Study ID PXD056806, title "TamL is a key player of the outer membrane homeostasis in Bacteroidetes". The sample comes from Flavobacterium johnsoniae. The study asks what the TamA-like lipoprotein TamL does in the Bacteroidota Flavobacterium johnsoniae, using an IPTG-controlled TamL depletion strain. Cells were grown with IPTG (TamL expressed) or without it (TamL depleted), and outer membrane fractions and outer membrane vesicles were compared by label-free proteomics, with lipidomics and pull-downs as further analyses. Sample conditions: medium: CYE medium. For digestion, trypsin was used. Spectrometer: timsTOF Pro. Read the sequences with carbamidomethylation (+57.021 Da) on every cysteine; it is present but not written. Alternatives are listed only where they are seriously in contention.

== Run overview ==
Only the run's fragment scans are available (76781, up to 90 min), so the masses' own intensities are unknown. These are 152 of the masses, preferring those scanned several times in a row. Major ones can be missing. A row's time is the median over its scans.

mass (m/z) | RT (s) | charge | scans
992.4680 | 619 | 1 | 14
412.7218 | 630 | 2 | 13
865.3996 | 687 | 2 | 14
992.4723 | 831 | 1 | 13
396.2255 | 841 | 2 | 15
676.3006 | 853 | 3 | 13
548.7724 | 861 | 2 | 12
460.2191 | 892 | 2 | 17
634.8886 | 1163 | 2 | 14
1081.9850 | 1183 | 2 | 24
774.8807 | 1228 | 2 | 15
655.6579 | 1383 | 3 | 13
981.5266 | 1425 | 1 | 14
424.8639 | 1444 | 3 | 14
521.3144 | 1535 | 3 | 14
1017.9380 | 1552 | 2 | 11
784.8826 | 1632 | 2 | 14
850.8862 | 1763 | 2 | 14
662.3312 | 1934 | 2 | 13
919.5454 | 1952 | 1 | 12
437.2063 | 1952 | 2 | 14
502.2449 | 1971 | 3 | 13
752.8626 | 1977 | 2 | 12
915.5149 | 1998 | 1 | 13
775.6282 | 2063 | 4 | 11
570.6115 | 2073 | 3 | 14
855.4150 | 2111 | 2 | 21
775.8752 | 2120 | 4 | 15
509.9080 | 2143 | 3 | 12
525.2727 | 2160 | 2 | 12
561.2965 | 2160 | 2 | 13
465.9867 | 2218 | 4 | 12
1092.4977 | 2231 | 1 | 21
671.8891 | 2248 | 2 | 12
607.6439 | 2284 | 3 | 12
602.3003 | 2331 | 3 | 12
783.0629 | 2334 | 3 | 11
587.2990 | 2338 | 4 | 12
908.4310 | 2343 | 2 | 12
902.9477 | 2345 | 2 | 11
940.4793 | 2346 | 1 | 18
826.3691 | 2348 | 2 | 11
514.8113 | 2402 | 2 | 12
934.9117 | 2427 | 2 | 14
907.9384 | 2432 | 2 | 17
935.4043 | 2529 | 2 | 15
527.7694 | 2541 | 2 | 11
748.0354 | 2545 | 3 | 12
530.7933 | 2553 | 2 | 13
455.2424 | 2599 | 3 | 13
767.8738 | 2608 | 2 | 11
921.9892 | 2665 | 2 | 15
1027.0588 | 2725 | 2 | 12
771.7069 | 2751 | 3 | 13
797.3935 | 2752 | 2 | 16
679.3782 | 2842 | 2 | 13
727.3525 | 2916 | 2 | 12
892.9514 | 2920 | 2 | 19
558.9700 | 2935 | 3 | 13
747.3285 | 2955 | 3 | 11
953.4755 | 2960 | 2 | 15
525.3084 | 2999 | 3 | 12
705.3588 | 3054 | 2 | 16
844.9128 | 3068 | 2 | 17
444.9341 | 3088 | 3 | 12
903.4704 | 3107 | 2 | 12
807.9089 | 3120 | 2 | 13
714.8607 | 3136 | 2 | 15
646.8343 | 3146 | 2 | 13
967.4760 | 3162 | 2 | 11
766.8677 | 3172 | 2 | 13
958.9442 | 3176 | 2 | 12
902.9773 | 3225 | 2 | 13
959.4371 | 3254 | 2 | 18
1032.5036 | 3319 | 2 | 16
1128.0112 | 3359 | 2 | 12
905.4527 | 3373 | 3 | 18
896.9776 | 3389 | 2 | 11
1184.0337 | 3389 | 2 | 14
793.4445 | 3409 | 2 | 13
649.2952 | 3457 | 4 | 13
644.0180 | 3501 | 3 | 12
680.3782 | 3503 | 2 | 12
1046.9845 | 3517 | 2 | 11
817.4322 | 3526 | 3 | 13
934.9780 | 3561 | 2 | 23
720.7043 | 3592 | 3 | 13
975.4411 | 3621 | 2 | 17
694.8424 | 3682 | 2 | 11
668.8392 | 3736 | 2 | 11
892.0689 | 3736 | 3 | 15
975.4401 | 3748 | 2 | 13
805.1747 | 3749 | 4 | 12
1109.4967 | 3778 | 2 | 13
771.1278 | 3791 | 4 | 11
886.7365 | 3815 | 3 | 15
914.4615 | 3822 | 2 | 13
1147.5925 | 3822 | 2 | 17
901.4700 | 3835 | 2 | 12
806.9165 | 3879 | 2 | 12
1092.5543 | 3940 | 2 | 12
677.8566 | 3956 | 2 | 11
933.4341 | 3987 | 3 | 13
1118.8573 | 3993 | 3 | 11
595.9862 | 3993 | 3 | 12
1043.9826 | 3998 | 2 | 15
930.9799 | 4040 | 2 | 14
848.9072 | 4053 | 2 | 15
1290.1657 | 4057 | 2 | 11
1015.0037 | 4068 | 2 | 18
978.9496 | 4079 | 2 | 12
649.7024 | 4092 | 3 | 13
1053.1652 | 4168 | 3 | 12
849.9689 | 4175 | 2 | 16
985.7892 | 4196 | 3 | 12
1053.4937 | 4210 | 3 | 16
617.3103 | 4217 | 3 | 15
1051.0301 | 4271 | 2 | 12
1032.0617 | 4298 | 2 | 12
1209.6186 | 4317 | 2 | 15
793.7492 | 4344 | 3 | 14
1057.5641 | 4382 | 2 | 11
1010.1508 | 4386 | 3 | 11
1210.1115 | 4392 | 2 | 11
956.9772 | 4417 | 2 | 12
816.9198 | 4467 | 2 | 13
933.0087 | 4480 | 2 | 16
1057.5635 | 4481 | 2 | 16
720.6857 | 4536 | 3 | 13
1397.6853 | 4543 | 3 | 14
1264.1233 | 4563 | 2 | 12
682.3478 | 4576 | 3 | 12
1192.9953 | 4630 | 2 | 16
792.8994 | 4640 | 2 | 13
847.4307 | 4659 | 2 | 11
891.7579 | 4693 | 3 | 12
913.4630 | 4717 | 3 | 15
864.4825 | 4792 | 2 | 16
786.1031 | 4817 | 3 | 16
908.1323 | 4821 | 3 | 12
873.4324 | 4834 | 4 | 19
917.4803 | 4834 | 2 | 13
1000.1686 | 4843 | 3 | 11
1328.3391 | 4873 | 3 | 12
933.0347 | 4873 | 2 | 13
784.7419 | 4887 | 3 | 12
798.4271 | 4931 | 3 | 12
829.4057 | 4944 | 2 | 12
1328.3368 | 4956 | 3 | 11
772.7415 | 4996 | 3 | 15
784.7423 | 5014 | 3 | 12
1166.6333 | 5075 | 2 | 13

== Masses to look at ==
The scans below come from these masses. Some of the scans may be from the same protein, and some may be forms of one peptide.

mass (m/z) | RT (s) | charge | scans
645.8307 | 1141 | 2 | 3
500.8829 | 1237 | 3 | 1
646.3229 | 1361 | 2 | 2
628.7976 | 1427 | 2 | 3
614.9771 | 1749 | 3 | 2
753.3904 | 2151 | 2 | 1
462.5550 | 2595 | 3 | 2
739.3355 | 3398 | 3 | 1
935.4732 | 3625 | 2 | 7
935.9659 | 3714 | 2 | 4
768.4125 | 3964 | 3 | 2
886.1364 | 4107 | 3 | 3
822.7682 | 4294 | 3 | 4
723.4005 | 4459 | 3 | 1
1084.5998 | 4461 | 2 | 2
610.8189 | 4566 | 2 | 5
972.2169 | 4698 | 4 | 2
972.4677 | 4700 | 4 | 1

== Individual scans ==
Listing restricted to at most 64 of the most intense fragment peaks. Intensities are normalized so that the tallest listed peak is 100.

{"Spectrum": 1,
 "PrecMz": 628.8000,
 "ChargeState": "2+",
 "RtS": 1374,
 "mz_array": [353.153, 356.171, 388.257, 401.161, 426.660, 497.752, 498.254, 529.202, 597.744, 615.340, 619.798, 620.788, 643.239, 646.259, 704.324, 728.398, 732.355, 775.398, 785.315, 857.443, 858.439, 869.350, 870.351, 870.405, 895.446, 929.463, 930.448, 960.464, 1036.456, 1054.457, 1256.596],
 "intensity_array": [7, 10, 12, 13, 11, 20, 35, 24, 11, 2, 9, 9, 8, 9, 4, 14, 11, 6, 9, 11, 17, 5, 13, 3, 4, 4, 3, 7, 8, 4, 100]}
Top candidate: DFHENPELAGK, probability 99%
Fragment annotation: 388.26 = y(4)+; 426.66 = b(7)-NH3++; 497.75 = y(9)++; 529.20 = b(4)+; 619.80 = p-H2O++; 643.24 = b(5)+; 728.40 = y(7)+; 857.44 = y(8)+; 869.35 = b(7)+; 1036.46 = b(9)-NH3+; 1256.60 = p+

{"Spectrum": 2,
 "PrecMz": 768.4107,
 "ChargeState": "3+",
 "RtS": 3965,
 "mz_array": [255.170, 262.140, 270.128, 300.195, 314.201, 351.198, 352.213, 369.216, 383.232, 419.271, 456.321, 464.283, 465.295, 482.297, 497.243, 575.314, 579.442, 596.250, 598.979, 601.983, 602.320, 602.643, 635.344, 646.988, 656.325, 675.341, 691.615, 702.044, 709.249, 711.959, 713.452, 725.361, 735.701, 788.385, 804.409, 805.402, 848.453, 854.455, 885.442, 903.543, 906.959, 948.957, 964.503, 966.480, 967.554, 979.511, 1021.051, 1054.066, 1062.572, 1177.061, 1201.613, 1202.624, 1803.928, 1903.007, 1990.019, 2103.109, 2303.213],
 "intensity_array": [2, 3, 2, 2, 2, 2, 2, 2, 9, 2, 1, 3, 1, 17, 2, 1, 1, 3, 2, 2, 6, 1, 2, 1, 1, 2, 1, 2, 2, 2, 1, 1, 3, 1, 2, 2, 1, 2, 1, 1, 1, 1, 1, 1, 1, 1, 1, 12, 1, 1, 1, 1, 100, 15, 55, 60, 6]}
Top candidate: SILSVPVASTFTPSKGNAQGVDK, probability 90%
Fragment annotation: 262.14 = y(2)+; 314.20 = b(3)+; 383.23 = b(4)-H2O+; 482.30 = b(5)-H2O+; 725.36 = y(14)++; 788.39 = y(8)+; 804.41 = y(16)++; 1201.61 = y(12)+; 1202.62 = y(12)+ isotope; 1803.93 = y(18)+; 1903.01 = y(19)+; 1990.02 = y(20)+; 2103.11 = y(21)+; 2303.21 = p+

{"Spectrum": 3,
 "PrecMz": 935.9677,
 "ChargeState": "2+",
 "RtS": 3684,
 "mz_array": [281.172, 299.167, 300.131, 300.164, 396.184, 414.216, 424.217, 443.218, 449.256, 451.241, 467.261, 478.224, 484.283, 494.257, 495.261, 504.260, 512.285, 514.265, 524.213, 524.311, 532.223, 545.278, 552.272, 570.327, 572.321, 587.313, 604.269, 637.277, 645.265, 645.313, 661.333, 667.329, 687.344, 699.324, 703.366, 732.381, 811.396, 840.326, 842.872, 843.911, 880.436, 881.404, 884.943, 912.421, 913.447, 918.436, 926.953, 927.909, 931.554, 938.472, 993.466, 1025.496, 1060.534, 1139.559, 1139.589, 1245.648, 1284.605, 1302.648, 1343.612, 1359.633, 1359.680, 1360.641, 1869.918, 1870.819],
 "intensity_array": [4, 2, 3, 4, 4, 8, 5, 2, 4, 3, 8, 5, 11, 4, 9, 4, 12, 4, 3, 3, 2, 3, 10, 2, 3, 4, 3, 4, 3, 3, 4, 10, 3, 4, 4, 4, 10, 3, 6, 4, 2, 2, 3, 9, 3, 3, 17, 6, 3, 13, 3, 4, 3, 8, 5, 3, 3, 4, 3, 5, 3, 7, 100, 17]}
Top candidate: LANNVGYNLTGSYLN[Deamidated]EK, probability 85%
Fragment annotation: 299.17 = b(3)+; 300.13 = int. ANN; 396.18 = b(4)-NH3+; 484.28 = a(5)+; 495.26 = b(5)-NH3+; 504.26 = y(4)+; 512.29 = b(5)+; 552.27 = b(6)-NH3+; 667.33 = y(5)+; 732.38 = b(7)+; 811.40 = y(7)+; 843.91 = y(15)++; 912.42 = y(8)+; 926.95 = p-H2O++; 1025.50 = y(9)+; 1060.53 = b(10)+; 1139.56 = y(10)+; 1284.61 = y(11)-H2O+; 1359.63 = y(12)+; 1360.64 = y(12)+ isotope

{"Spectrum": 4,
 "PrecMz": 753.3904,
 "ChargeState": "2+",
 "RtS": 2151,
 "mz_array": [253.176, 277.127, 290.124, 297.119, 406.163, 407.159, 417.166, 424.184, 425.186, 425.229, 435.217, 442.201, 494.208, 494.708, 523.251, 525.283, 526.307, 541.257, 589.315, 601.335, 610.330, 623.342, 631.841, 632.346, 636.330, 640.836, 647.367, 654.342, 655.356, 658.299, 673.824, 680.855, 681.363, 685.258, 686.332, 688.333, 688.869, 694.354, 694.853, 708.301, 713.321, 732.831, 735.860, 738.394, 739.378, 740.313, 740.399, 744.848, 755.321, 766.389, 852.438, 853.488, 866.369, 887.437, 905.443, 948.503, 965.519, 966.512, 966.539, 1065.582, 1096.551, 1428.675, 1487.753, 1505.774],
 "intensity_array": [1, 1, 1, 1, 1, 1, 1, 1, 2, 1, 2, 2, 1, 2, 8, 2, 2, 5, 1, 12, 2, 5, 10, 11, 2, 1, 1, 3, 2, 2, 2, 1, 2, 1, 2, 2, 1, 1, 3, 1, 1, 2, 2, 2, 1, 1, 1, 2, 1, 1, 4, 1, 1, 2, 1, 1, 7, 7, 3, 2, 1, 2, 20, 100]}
Top candidate: ENPTVLNHPDLTR, probability 99%
Fragment annotation: 424.18 = b(4)-H2O+; 442.20 = b(4)+; 523.25 = b(5)-H2O+; 541.26 = b(5)+; 601.34 = y(5)+; 623.34 = y(11)-NH3++; 631.84 = y(11)++; 632.35 = y(11)++ isotope; 636.33 = b(6)-H2O+; 654.34 = b(6)+; 688.87 = y(12)++; 738.39 = y(6)+; 852.44 = y(7)+; 887.44 = b(8)-H2O+; 905.44 = b(8)+; 948.50 = y(8)-NH3+; 965.52 = y(8)+; 1505.77 = p+

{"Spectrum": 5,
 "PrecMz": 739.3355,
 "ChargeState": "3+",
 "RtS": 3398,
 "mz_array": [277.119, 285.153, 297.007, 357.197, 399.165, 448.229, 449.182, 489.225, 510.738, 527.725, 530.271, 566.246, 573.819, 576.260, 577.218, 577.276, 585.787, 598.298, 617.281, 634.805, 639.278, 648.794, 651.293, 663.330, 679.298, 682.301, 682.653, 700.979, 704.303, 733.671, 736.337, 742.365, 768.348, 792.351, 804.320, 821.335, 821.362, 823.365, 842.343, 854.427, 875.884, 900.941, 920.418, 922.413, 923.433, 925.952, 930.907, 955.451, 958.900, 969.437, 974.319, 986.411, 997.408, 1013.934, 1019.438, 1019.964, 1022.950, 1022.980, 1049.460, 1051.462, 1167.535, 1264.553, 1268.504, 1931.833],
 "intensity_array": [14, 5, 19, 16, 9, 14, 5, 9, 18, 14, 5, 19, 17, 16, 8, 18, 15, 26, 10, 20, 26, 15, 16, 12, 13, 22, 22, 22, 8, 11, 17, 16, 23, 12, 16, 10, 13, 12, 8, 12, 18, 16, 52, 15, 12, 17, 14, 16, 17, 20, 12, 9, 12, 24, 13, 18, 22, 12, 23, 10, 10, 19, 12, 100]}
Top candidate: GNIAMNHAPNFEVDEECIR, probability 99%
Fragment annotation: 285.15 = b(3)+; 448.23 = y(3)+; 510.74 = b(10)++; 577.28 = y(4)+; 648.79 = b(12)++; 704.30 = y(11)++; 733.67 = p-NH3+++; 792.35 = b(8)-NH3+; 804.32 = y(6)-NH3+; 821.34 = y(6)+; 875.88 = b(16)-H2O++; 920.42 = y(7)+; 930.91 = y(15)++; 1022.95 = y(17)++; 1049.46 = y(8)+; 1167.54 = b(11)+; 1931.83 = y(16)+

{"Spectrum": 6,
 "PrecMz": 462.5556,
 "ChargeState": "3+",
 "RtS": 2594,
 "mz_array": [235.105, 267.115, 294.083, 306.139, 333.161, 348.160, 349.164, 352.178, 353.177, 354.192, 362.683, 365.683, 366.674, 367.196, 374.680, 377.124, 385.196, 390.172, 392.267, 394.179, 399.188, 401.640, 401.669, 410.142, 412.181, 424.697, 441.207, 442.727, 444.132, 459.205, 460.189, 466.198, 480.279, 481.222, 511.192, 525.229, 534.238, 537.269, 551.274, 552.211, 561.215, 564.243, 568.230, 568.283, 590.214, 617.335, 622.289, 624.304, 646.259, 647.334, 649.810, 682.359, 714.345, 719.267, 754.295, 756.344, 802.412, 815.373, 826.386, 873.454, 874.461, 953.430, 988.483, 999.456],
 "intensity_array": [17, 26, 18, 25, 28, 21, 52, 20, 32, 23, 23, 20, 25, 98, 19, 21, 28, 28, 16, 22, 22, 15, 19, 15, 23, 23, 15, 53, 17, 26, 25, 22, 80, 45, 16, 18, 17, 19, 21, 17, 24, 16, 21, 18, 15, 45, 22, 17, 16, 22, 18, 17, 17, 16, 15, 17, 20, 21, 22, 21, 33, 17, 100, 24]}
Top candidate: SYFDANAHLGYK, probability 99%
Fragment annotation: 367.20 = y(3)+; 394.18 = int. ANAH; 480.28 = y(4)+; 568.28 = y(10)++; 617.34 = y(5)+; 649.81 = y(11)++; 802.41 = y(7)+; 873.45 = y(8)+; 988.48 = y(9)+

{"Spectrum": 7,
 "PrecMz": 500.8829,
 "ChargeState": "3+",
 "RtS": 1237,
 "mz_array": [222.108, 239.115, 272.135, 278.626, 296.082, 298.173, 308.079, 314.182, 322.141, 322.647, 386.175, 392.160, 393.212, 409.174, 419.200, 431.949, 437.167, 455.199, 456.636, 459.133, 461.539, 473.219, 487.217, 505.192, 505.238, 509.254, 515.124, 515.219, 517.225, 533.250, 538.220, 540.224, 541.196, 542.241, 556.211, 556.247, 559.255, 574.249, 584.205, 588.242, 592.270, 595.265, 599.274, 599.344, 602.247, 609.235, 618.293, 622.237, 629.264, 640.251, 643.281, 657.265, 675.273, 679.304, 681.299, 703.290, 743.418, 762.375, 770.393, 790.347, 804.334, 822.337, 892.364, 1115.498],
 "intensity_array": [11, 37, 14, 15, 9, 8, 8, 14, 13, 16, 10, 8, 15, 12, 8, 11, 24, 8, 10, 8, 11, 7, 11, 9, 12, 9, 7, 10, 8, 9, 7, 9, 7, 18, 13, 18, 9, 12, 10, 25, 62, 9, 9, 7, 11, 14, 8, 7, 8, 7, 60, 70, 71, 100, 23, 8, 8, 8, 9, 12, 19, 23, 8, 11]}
Top candidate: THFSDSFSSSENR, probability 99%
Fragment annotation: 239.12 = b(2)+; 272.14 = y(2)-NH3+; 322.14 = int. SFS; 409.17 = int. SFSS; 437.17 = int. FSDS; 473.22 = b(4)+; 505.24 = y(4)+; 588.24 = b(5)+; 592.27 = y(5)+; 657.27 = b(6)-H2O+; 675.27 = b(6)+; 679.30 = y(6)+; 804.33 = b(7)-H2O+; 822.34 = b(7)+

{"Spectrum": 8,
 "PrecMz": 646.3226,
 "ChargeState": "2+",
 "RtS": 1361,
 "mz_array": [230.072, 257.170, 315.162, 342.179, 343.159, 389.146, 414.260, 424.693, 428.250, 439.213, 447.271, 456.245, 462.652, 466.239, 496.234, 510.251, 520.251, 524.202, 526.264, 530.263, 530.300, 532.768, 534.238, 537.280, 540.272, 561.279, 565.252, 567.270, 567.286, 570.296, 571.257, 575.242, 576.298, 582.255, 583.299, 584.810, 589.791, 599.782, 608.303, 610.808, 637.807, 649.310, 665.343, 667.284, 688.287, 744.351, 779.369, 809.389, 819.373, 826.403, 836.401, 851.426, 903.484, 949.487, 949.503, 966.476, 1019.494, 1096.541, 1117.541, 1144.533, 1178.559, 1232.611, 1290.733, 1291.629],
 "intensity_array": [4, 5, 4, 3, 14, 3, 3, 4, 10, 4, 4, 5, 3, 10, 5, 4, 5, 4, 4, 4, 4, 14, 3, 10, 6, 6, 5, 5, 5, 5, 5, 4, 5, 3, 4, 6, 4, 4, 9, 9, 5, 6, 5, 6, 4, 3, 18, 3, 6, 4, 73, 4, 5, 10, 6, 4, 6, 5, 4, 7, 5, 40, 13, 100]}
Top candidate: LN[Deamidated]NIGNQAYQR, probability 80%; alternatively LNN[Deamidated]IGNQAYQR, probability 15%
Fragment annotation, assuming the first: 315.16 = a(3)+; 343.16 = b(3)+; 428.25 = a(4)+; 439.21 = b(4)-NH3+; 456.25 = b(4)+; 466.24 = y(3)+; 496.23 = b(5)-NH3+; 520.25 = y(4)-NH3+; 537.28 = y(4)+; 589.79 = y(10)++; 637.81 = p-NH3++; 665.34 = y(5)+; 779.37 = y(6)+; 809.39 = b(8)-NH3+; 819.37 = y(7)-NH3+; 826.40 = b(8)+; 836.40 = y(7)+; 949.49 = y(8)+; 1117.54 = b(10)+; 1178.56 = y(10)+

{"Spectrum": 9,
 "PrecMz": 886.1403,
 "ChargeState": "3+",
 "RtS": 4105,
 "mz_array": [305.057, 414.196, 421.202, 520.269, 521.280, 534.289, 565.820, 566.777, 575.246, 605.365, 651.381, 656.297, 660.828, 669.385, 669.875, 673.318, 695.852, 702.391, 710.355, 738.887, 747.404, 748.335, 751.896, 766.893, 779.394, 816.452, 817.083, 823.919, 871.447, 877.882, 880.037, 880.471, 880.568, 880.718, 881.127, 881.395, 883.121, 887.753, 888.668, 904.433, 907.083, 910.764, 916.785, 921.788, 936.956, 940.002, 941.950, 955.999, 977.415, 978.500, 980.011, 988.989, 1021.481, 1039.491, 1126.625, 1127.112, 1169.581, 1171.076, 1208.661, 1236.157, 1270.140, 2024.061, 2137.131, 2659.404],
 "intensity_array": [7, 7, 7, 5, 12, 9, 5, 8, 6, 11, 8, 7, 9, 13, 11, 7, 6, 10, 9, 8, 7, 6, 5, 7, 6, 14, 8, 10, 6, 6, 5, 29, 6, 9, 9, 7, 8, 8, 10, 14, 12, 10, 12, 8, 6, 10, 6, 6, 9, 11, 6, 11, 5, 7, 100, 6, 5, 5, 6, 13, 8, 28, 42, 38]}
Top candidate: VSGYIINDDSKQPLPNVNIINTNK, probability 90%
Fragment annotation: 520.27 = b(5)+; 651.38 = int. PNVNII; 660.83 = b(12)++; 747.40 = b(7)+; 816.45 = y(7)+; 871.45 = b(16)++; 880.47 = p-NH3+++; 1126.63 = y(10)+; 2024.06 = y(18)+; 2137.13 = y(19)+

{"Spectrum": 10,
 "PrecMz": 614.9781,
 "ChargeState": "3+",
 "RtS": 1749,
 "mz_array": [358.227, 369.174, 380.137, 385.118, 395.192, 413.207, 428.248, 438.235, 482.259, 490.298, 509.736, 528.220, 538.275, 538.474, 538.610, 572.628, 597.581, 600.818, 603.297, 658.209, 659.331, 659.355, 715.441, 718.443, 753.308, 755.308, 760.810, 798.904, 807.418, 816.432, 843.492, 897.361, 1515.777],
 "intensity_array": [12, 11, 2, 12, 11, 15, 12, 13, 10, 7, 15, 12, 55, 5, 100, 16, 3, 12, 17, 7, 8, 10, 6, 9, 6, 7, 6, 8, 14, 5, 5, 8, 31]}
Top candidate: ETPSLDDAGNQPKETIK, probability 90%
Fragment annotation: 358.23 = y(6)++; 490.30 = y(4)+; 600.82 = y(11)++; 715.44 = y(6)+; 843.49 = y(7)+; 1515.78 = y(14)+

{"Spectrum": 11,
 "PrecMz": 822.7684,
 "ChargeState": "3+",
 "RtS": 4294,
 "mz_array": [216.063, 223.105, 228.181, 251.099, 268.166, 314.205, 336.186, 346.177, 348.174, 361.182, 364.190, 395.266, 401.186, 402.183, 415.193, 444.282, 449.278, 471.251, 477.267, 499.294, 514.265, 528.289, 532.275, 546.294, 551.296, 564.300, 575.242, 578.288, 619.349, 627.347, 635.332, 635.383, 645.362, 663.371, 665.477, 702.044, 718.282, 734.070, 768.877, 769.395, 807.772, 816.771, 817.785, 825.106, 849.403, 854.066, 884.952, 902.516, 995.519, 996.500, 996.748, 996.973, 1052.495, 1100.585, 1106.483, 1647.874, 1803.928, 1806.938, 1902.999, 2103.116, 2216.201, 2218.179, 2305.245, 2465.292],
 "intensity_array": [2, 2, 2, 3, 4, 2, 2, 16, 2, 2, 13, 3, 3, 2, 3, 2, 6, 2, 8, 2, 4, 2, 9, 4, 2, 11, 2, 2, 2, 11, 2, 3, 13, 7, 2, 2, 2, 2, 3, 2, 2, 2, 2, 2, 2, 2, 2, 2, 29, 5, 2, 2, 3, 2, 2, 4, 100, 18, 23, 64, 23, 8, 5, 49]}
Relative to scan 2, the neutral mass is about 163.07 Da heavier. Recurring here: scan 2's y(18)+, y(19)+ and y(21)+. Moved by the same mass: that scan's b(3)+ to 477.27 (b(4)+ here).
Top candidate: YSILSVPVASTFTPSKGNAQGVDK, probability 90%
Fragment annotation: 223.11 = a(2)+; 251.10 = b(2)+; 268.17 = int. PVA; 336.19 = a(3)+; 346.18 = b(3)-H2O+; 364.19 = b(3)+; 449.28 = a(4)+; 477.27 = b(4)+; 546.29 = y(5)+; 564.30 = b(5)+; 645.36 = b(6)-H2O+; 663.37 = b(6)+; 768.88 = y(15)++; 816.77 = p-H2O+++; 995.52 = y(20)++; 1100.59 = y(11)+; 1803.93 = y(18)+; 1903.00 = y(19)+; 2103.12 = y(21)+; 2216.20 = y(22)+

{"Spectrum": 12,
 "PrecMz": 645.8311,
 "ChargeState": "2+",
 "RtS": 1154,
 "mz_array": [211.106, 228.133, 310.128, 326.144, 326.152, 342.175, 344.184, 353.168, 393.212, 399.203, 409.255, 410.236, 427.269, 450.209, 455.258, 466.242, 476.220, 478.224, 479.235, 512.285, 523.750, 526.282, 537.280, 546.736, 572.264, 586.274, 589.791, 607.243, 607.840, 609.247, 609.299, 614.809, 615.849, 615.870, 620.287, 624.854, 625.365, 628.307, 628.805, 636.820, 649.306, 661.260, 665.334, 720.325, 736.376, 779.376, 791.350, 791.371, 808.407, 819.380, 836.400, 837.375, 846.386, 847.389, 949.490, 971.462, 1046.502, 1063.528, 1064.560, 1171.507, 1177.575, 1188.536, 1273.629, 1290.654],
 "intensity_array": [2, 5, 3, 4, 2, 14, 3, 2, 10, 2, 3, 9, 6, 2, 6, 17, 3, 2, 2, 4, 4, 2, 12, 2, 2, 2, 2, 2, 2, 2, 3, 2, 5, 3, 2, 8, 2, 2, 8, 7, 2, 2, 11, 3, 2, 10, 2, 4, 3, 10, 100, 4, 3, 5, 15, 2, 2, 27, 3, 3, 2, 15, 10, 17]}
Top candidate: LNNIGNQAYQR, probability 99%
Fragment annotation: 211.11 = b(2)-NH3+; 228.13 = b(2)+; 342.18 = b(3)+; 427.27 = a(4)+; 455.26 = b(4)+; 466.24 = y(3)+; 512.29 = b(5)+; 523.75 = y(9)-NH3++; 537.28 = y(4)+; 609.30 = b(6)-NH3+; 636.82 = p-H2O++; 665.33 = y(5)+; 736.38 = b(7)-H2O+; 779.38 = y(6)+; 808.41 = b(8)-NH3+; 819.38 = y(7)-NH3+; 836.40 = y(7)+; 949.49 = y(8)+; 971.46 = b(9)-NH3+; 1046.50 = y(9)-NH3+; 1063.53 = y(9)+; 1177.58 = y(10)+; 1290.65 = p+

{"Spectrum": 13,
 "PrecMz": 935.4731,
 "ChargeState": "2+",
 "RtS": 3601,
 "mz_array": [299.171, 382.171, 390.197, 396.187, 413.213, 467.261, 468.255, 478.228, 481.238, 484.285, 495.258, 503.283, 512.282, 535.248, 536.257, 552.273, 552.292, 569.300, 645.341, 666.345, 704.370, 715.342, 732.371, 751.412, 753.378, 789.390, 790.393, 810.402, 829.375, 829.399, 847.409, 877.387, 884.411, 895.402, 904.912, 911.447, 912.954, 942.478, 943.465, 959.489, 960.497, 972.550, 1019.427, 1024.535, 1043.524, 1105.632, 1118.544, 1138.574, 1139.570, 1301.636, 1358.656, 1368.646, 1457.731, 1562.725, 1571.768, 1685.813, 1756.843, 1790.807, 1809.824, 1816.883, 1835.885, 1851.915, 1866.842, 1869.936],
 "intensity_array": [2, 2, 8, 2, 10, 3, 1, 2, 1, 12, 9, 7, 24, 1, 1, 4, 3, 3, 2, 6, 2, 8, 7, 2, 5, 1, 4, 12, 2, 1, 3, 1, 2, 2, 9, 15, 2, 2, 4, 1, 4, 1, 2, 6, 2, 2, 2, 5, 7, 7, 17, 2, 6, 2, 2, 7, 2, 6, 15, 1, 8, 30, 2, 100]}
Relative to scan 3, this peptide measures about 0.99 Da lighter. Recurring here: scan 3's b(3)+, b(5)+ and b(7)+. Moved by the same mass: that scan's y(5)+ to 666.35, y(7)+ to 810.40, y(8)+ to 911.45, y(10)+ to 1138.57, y(12)+ to 1358.66.
Top candidate: LANNVGYNLTGSYLNEK, probability 99%
Fragment annotation: 299.17 = b(3)+; 390.20 = y(3)+; 396.19 = b(4)-NH3+; 413.21 = b(4)+; 478.23 = int. SYLN; 484.29 = a(5)+; 495.26 = b(5)-NH3+; 503.28 = y(4)+; 512.28 = b(5)+; 552.27 = b(6)-NH3+; 569.30 = b(6)+; 666.35 = y(5)+; 704.37 = a(7)+; 715.34 = b(7)-NH3+; 732.37 = b(7)+; 753.38 = y(6)+; 810.40 = y(7)+; 829.38 = b(8)-NH3+; 911.45 = y(8)+; 942.48 = b(9)-NH3+; 959.49 = b(9)+; 1024.54 = y(9)+; 1043.52 = b(10)-NH3+; 1138.57 = y(10)+; 1301.64 = y(11)+; 1358.66 = y(12)+; 1457.73 = y(13)+; 1571.77 = y(14)+; 1685.81 = y(15)+; 1756.84 = y(16)+; 1869.94 = p+

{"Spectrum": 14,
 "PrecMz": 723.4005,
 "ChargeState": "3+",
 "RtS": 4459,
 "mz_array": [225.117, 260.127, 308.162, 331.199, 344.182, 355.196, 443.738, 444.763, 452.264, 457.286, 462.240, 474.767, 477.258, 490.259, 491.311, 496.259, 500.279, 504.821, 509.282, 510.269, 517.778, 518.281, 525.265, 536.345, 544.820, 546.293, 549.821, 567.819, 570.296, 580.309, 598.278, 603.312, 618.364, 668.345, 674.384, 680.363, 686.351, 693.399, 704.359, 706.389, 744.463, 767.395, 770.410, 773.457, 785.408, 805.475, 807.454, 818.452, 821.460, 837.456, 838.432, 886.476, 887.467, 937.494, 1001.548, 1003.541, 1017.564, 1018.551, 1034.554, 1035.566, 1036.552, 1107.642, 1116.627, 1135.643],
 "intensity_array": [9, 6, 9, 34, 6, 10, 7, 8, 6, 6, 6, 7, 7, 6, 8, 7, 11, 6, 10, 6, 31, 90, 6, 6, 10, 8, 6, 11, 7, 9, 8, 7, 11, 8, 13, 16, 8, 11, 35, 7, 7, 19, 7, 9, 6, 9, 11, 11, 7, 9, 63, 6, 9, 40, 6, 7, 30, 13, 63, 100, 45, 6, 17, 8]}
Top candidate: ETIKYSILSVPVASTFTPSK, probability 90%
Fragment annotation: 331.20 = y(3)+; 344.18 = b(3)+; 355.20 = int. PVAS; 474.77 = b(8)++; 509.28 = b(9)-H2O++; 517.78 = y(10)++; 518.28 = b(9)++; 567.82 = b(10)++; 603.31 = int. PVASTF; 680.36 = y(6)+; 704.36 = b(6)-H2O+; 767.40 = y(7)+; 838.43 = y(8)+; 937.49 = y(9)+; 1017.56 = b(9)-H2O+; 1018.55 = b(9)-NH3+; 1034.55 = y(10)+; 1035.57 = b(9)+; 1116.63 = b(10)-H2O+

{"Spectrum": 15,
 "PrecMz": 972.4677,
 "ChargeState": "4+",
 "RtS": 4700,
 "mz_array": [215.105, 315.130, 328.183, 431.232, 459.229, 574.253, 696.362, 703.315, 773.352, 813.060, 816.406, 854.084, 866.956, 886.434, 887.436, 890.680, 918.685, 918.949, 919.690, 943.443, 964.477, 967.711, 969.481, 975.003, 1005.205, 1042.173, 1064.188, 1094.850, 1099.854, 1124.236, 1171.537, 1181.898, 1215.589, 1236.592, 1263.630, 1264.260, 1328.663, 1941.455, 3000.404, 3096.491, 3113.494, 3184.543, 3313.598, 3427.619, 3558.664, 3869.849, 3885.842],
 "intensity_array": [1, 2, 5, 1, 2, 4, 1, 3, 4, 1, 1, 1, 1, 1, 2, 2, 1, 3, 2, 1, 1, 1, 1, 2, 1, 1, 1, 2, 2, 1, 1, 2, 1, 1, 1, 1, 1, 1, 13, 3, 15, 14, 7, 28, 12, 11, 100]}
Top candidate: VDIMDQAINTNIIVDHVSGSFEHNYAWDNTEPLK via the M+1 peak, probability 85%
Fragment annotation: 215.11 = b(2)+; 315.13 = int. DQA; 328.18 = b(3)+; 431.23 = a(4)+; 459.23 = b(4)+; 574.25 = b(5)+; 773.35 = b(7)+; 816.41 = y(7)+; 886.43 = b(8)+; 887.44 = b(8)+ isotope; 967.71 = p-H2O++++; 1236.59 = y(10)+; 1328.66 = b(12)+; 3000.40 = y(26)+; 3096.49 = y(27)-NH3+; 3113.49 = y(27)+; 3184.54 = y(28)+; 3427.62 = y(30)+; 3558.66 = y(31)+; 3885.84 = p+

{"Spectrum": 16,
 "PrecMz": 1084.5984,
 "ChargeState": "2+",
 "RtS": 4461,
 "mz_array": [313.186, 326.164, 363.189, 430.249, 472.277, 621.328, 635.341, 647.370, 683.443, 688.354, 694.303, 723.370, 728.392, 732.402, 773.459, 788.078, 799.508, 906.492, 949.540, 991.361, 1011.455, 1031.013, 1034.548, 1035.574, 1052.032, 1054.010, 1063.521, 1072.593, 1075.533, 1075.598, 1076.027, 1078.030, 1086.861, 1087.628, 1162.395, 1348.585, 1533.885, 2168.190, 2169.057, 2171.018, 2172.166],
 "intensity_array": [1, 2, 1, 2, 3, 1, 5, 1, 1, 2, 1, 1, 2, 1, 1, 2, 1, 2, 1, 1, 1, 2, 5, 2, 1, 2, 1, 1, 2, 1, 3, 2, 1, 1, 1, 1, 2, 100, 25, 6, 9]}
Top candidate: ETIKYSILSVPVASTFTPSK, probability 60%
Fragment annotation: 313.19 = y(3)-H2O+; 472.28 = b(4)+; 635.34 = b(5)+; 1034.55 = y(10)+; 1035.57 = b(9)+; 1075.60 = p-H2O++; 2168.19 = p+

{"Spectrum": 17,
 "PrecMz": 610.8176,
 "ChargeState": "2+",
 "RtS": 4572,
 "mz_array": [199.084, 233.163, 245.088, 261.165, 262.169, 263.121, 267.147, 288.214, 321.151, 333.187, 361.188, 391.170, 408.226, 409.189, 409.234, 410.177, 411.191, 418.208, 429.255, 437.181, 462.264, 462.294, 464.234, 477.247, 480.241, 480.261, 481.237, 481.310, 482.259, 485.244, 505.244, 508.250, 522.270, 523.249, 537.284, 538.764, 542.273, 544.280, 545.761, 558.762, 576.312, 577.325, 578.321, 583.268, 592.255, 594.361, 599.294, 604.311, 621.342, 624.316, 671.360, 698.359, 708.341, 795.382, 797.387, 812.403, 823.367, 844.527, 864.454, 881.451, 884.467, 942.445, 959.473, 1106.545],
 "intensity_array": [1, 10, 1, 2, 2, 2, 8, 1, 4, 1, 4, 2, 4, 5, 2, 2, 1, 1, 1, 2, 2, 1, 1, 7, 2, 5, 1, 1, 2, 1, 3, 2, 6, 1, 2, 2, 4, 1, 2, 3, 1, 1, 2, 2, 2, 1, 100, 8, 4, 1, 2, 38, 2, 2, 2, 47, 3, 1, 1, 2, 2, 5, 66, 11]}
Top candidate: no peptide assigned
Some peaks fit a peptide that may have been co-isolated: LFFNVGGFYR, 2+, precursor 610.32. Ions: 408.23 = b(3)+; 522.27 = b(4)+; 542.27 = y(4)+; 599.29 = y(5)+; 621.34 = b(5)+; 698.36 = y(6)+; 812.40 = y(7)+; 959.47 = y(8)+; 1106.55 = y(9)+

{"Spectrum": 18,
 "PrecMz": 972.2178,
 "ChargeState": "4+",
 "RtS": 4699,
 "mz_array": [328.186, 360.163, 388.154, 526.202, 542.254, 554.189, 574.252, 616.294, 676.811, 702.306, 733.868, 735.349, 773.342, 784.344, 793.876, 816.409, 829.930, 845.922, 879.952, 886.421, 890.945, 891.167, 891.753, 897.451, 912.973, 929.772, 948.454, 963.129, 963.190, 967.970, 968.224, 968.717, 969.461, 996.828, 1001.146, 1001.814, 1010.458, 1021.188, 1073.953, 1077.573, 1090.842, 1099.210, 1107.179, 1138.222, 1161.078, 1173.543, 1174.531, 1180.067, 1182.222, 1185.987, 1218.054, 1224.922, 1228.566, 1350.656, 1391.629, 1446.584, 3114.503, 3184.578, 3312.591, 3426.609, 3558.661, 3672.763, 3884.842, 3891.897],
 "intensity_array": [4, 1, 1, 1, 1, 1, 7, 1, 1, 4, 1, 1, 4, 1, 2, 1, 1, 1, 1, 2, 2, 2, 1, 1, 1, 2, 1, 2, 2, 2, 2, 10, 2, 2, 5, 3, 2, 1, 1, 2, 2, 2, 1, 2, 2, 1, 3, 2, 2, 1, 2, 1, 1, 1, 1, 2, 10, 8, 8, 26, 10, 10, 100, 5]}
Top candidate: VDIMDQAINTNIIVDHVSGSFEHNYAWDNTEPLK, probability 60%
Fragment annotation: 328.19 = b(3)+; 574.25 = b(5)+; 702.31 = b(6)+; 735.35 = y(12)-H2O++; 773.34 = b(7)+; 816.41 = y(7)+; 886.42 = b(8)+; 967.97 = p-NH3++++; 968.22 = p-NH3++++ isotope; 1173.54 = y(20)++; 1350.66 = y(11)+; 3184.58 = y(28)+; 3312.59 = y(29)+; 3558.66 = y(31)+

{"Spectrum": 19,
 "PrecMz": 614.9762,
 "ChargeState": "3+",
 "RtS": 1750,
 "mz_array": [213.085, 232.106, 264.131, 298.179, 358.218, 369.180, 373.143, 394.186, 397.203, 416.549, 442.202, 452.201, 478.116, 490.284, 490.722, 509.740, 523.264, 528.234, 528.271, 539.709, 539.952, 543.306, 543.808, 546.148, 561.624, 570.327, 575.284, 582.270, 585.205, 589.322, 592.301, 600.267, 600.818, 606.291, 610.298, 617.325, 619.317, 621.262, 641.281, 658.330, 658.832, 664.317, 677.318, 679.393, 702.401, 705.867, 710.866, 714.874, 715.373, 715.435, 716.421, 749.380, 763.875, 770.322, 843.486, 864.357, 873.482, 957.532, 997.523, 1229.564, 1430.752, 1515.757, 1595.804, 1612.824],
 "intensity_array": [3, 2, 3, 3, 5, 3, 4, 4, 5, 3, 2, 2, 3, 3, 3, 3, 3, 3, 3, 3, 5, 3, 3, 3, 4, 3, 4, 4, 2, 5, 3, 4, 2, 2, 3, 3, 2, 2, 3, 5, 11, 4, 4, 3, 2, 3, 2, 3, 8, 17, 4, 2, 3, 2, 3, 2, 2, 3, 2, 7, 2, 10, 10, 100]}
Same precursor as scan 10 and at about the same time. Recurring here: scan 10's y(6)+, y(6)++, y(7)+, y(11)++ and y(14)+.
Top candidate: ETPSLDDAGNQPKETIK, probability 99%
Fragment annotation: 213.09 = b(2)-H2O+; 298.18 = int. PSL; 358.22 = y(6)++; 490.28 = y(4)+; 528.23 = int. PSLDD; 528.27 = b(5)+; 543.31 = y(10)++; 543.81 = y(10)++ isotope; 592.30 = y(11)-NH3++; 600.82 = y(11)++; 658.33 = y(12)++; 677.32 = b(13)++; 705.87 = y(13)-H2O++; 714.87 = y(13)++; 715.44 = y(6)+; 749.38 = y(14)-H2O++; 843.49 = y(7)+; 957.53 = y(8)+; 997.52 = y(9)-NH3+; 1515.76 = y(14)+; 1595.80 = y(15)-NH3+; 1612.82 = y(15)+

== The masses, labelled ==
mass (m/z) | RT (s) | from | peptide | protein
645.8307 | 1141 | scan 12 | LNNIGNQAYQR | TonB-dependent receptor (A5FHN6)
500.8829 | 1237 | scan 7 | THFSDSFSSSENR | TonB-dependent receptor (A5FHN6)
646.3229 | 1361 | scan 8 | LN[Deamidated]NIGNQAYQR (site uncertain) | TonB-dependent receptor (A5FHN6)
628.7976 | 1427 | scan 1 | DFHENPELAGK | Amidohydrolase peptidase family M20D (A5FB23)
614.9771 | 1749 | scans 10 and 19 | ETPSLDDAGNQPKETIK | TonB-dependent receptor (A5FHN6)
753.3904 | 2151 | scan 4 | ENPTVLNHPDLTR | Amidohydrolase peptidase family M20D (A5FB23)
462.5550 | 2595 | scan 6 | SYFDANAHLGYK | TonB-dependent receptor (A5FHN6)
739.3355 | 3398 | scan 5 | GNIAMNHAPNFEVDEECIR | Amidohydrolase peptidase family M20D (A5FB23)
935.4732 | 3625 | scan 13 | LANNVGYNLTGSYLNEK | TonB-dependent receptor (A5FHN6)
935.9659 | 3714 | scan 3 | LANNVGYNLTGSYLN[Deamidated]EK | TonB-dependent receptor (A5FHN6)
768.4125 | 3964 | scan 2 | SILSVPVASTFTPSKGNAQGVDK | TonB-dependent receptor (A5FHN6)
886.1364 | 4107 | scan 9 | VSGYIINDDSKQPLPNVNIINTNK | CarboxypepD_reg-like domain-containing protein (A0A1M5NWE5)
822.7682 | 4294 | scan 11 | YSILSVPVASTFTPSKGNAQGVDK | TonB-dependent receptor (A5FHN6)
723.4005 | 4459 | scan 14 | ETIKYSILSVPVASTFTPSK | TonB-dependent receptor (A5FHN6)
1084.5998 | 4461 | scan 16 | ETIKYSILSVPVASTFTPSK (uncertain) | TonB-dependent receptor (A5FHN6), if the peptide is right
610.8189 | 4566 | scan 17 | no label | -
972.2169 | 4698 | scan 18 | VDIMDQAINTNIIVDHVSGSFEHNYAWDNTEPLK (uncertain) | TonB-dependent receptor (A5FHN6), if the peptide is right
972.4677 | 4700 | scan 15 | VDIMDQAINTNIIVDHVSGSFEHNYAWDNTEPLK via the M+1 peak | TonB-dependent receptor (A5FHN6)

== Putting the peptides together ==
- Scans 1, 4 and 5: 3 peptides of Amidohydrolase peptidase family M20D (Fjoh_4603, A5FB23). These scans cover residues 51-61, 331-343 and 394-412 of its 427 residues.
- Scans 2, 3, 6, 7, 8, 10, 11, 12, 13, 14, 15 and 19: 9 peptides of TonB-dependent receptor (Fjoh_2248, A5FHN6). These scans cover residues 54-94, 237-249, 258-291, 396-412, 532-543 and 554-564 of its 585 residues. Scans 16 and 18 may belong here too.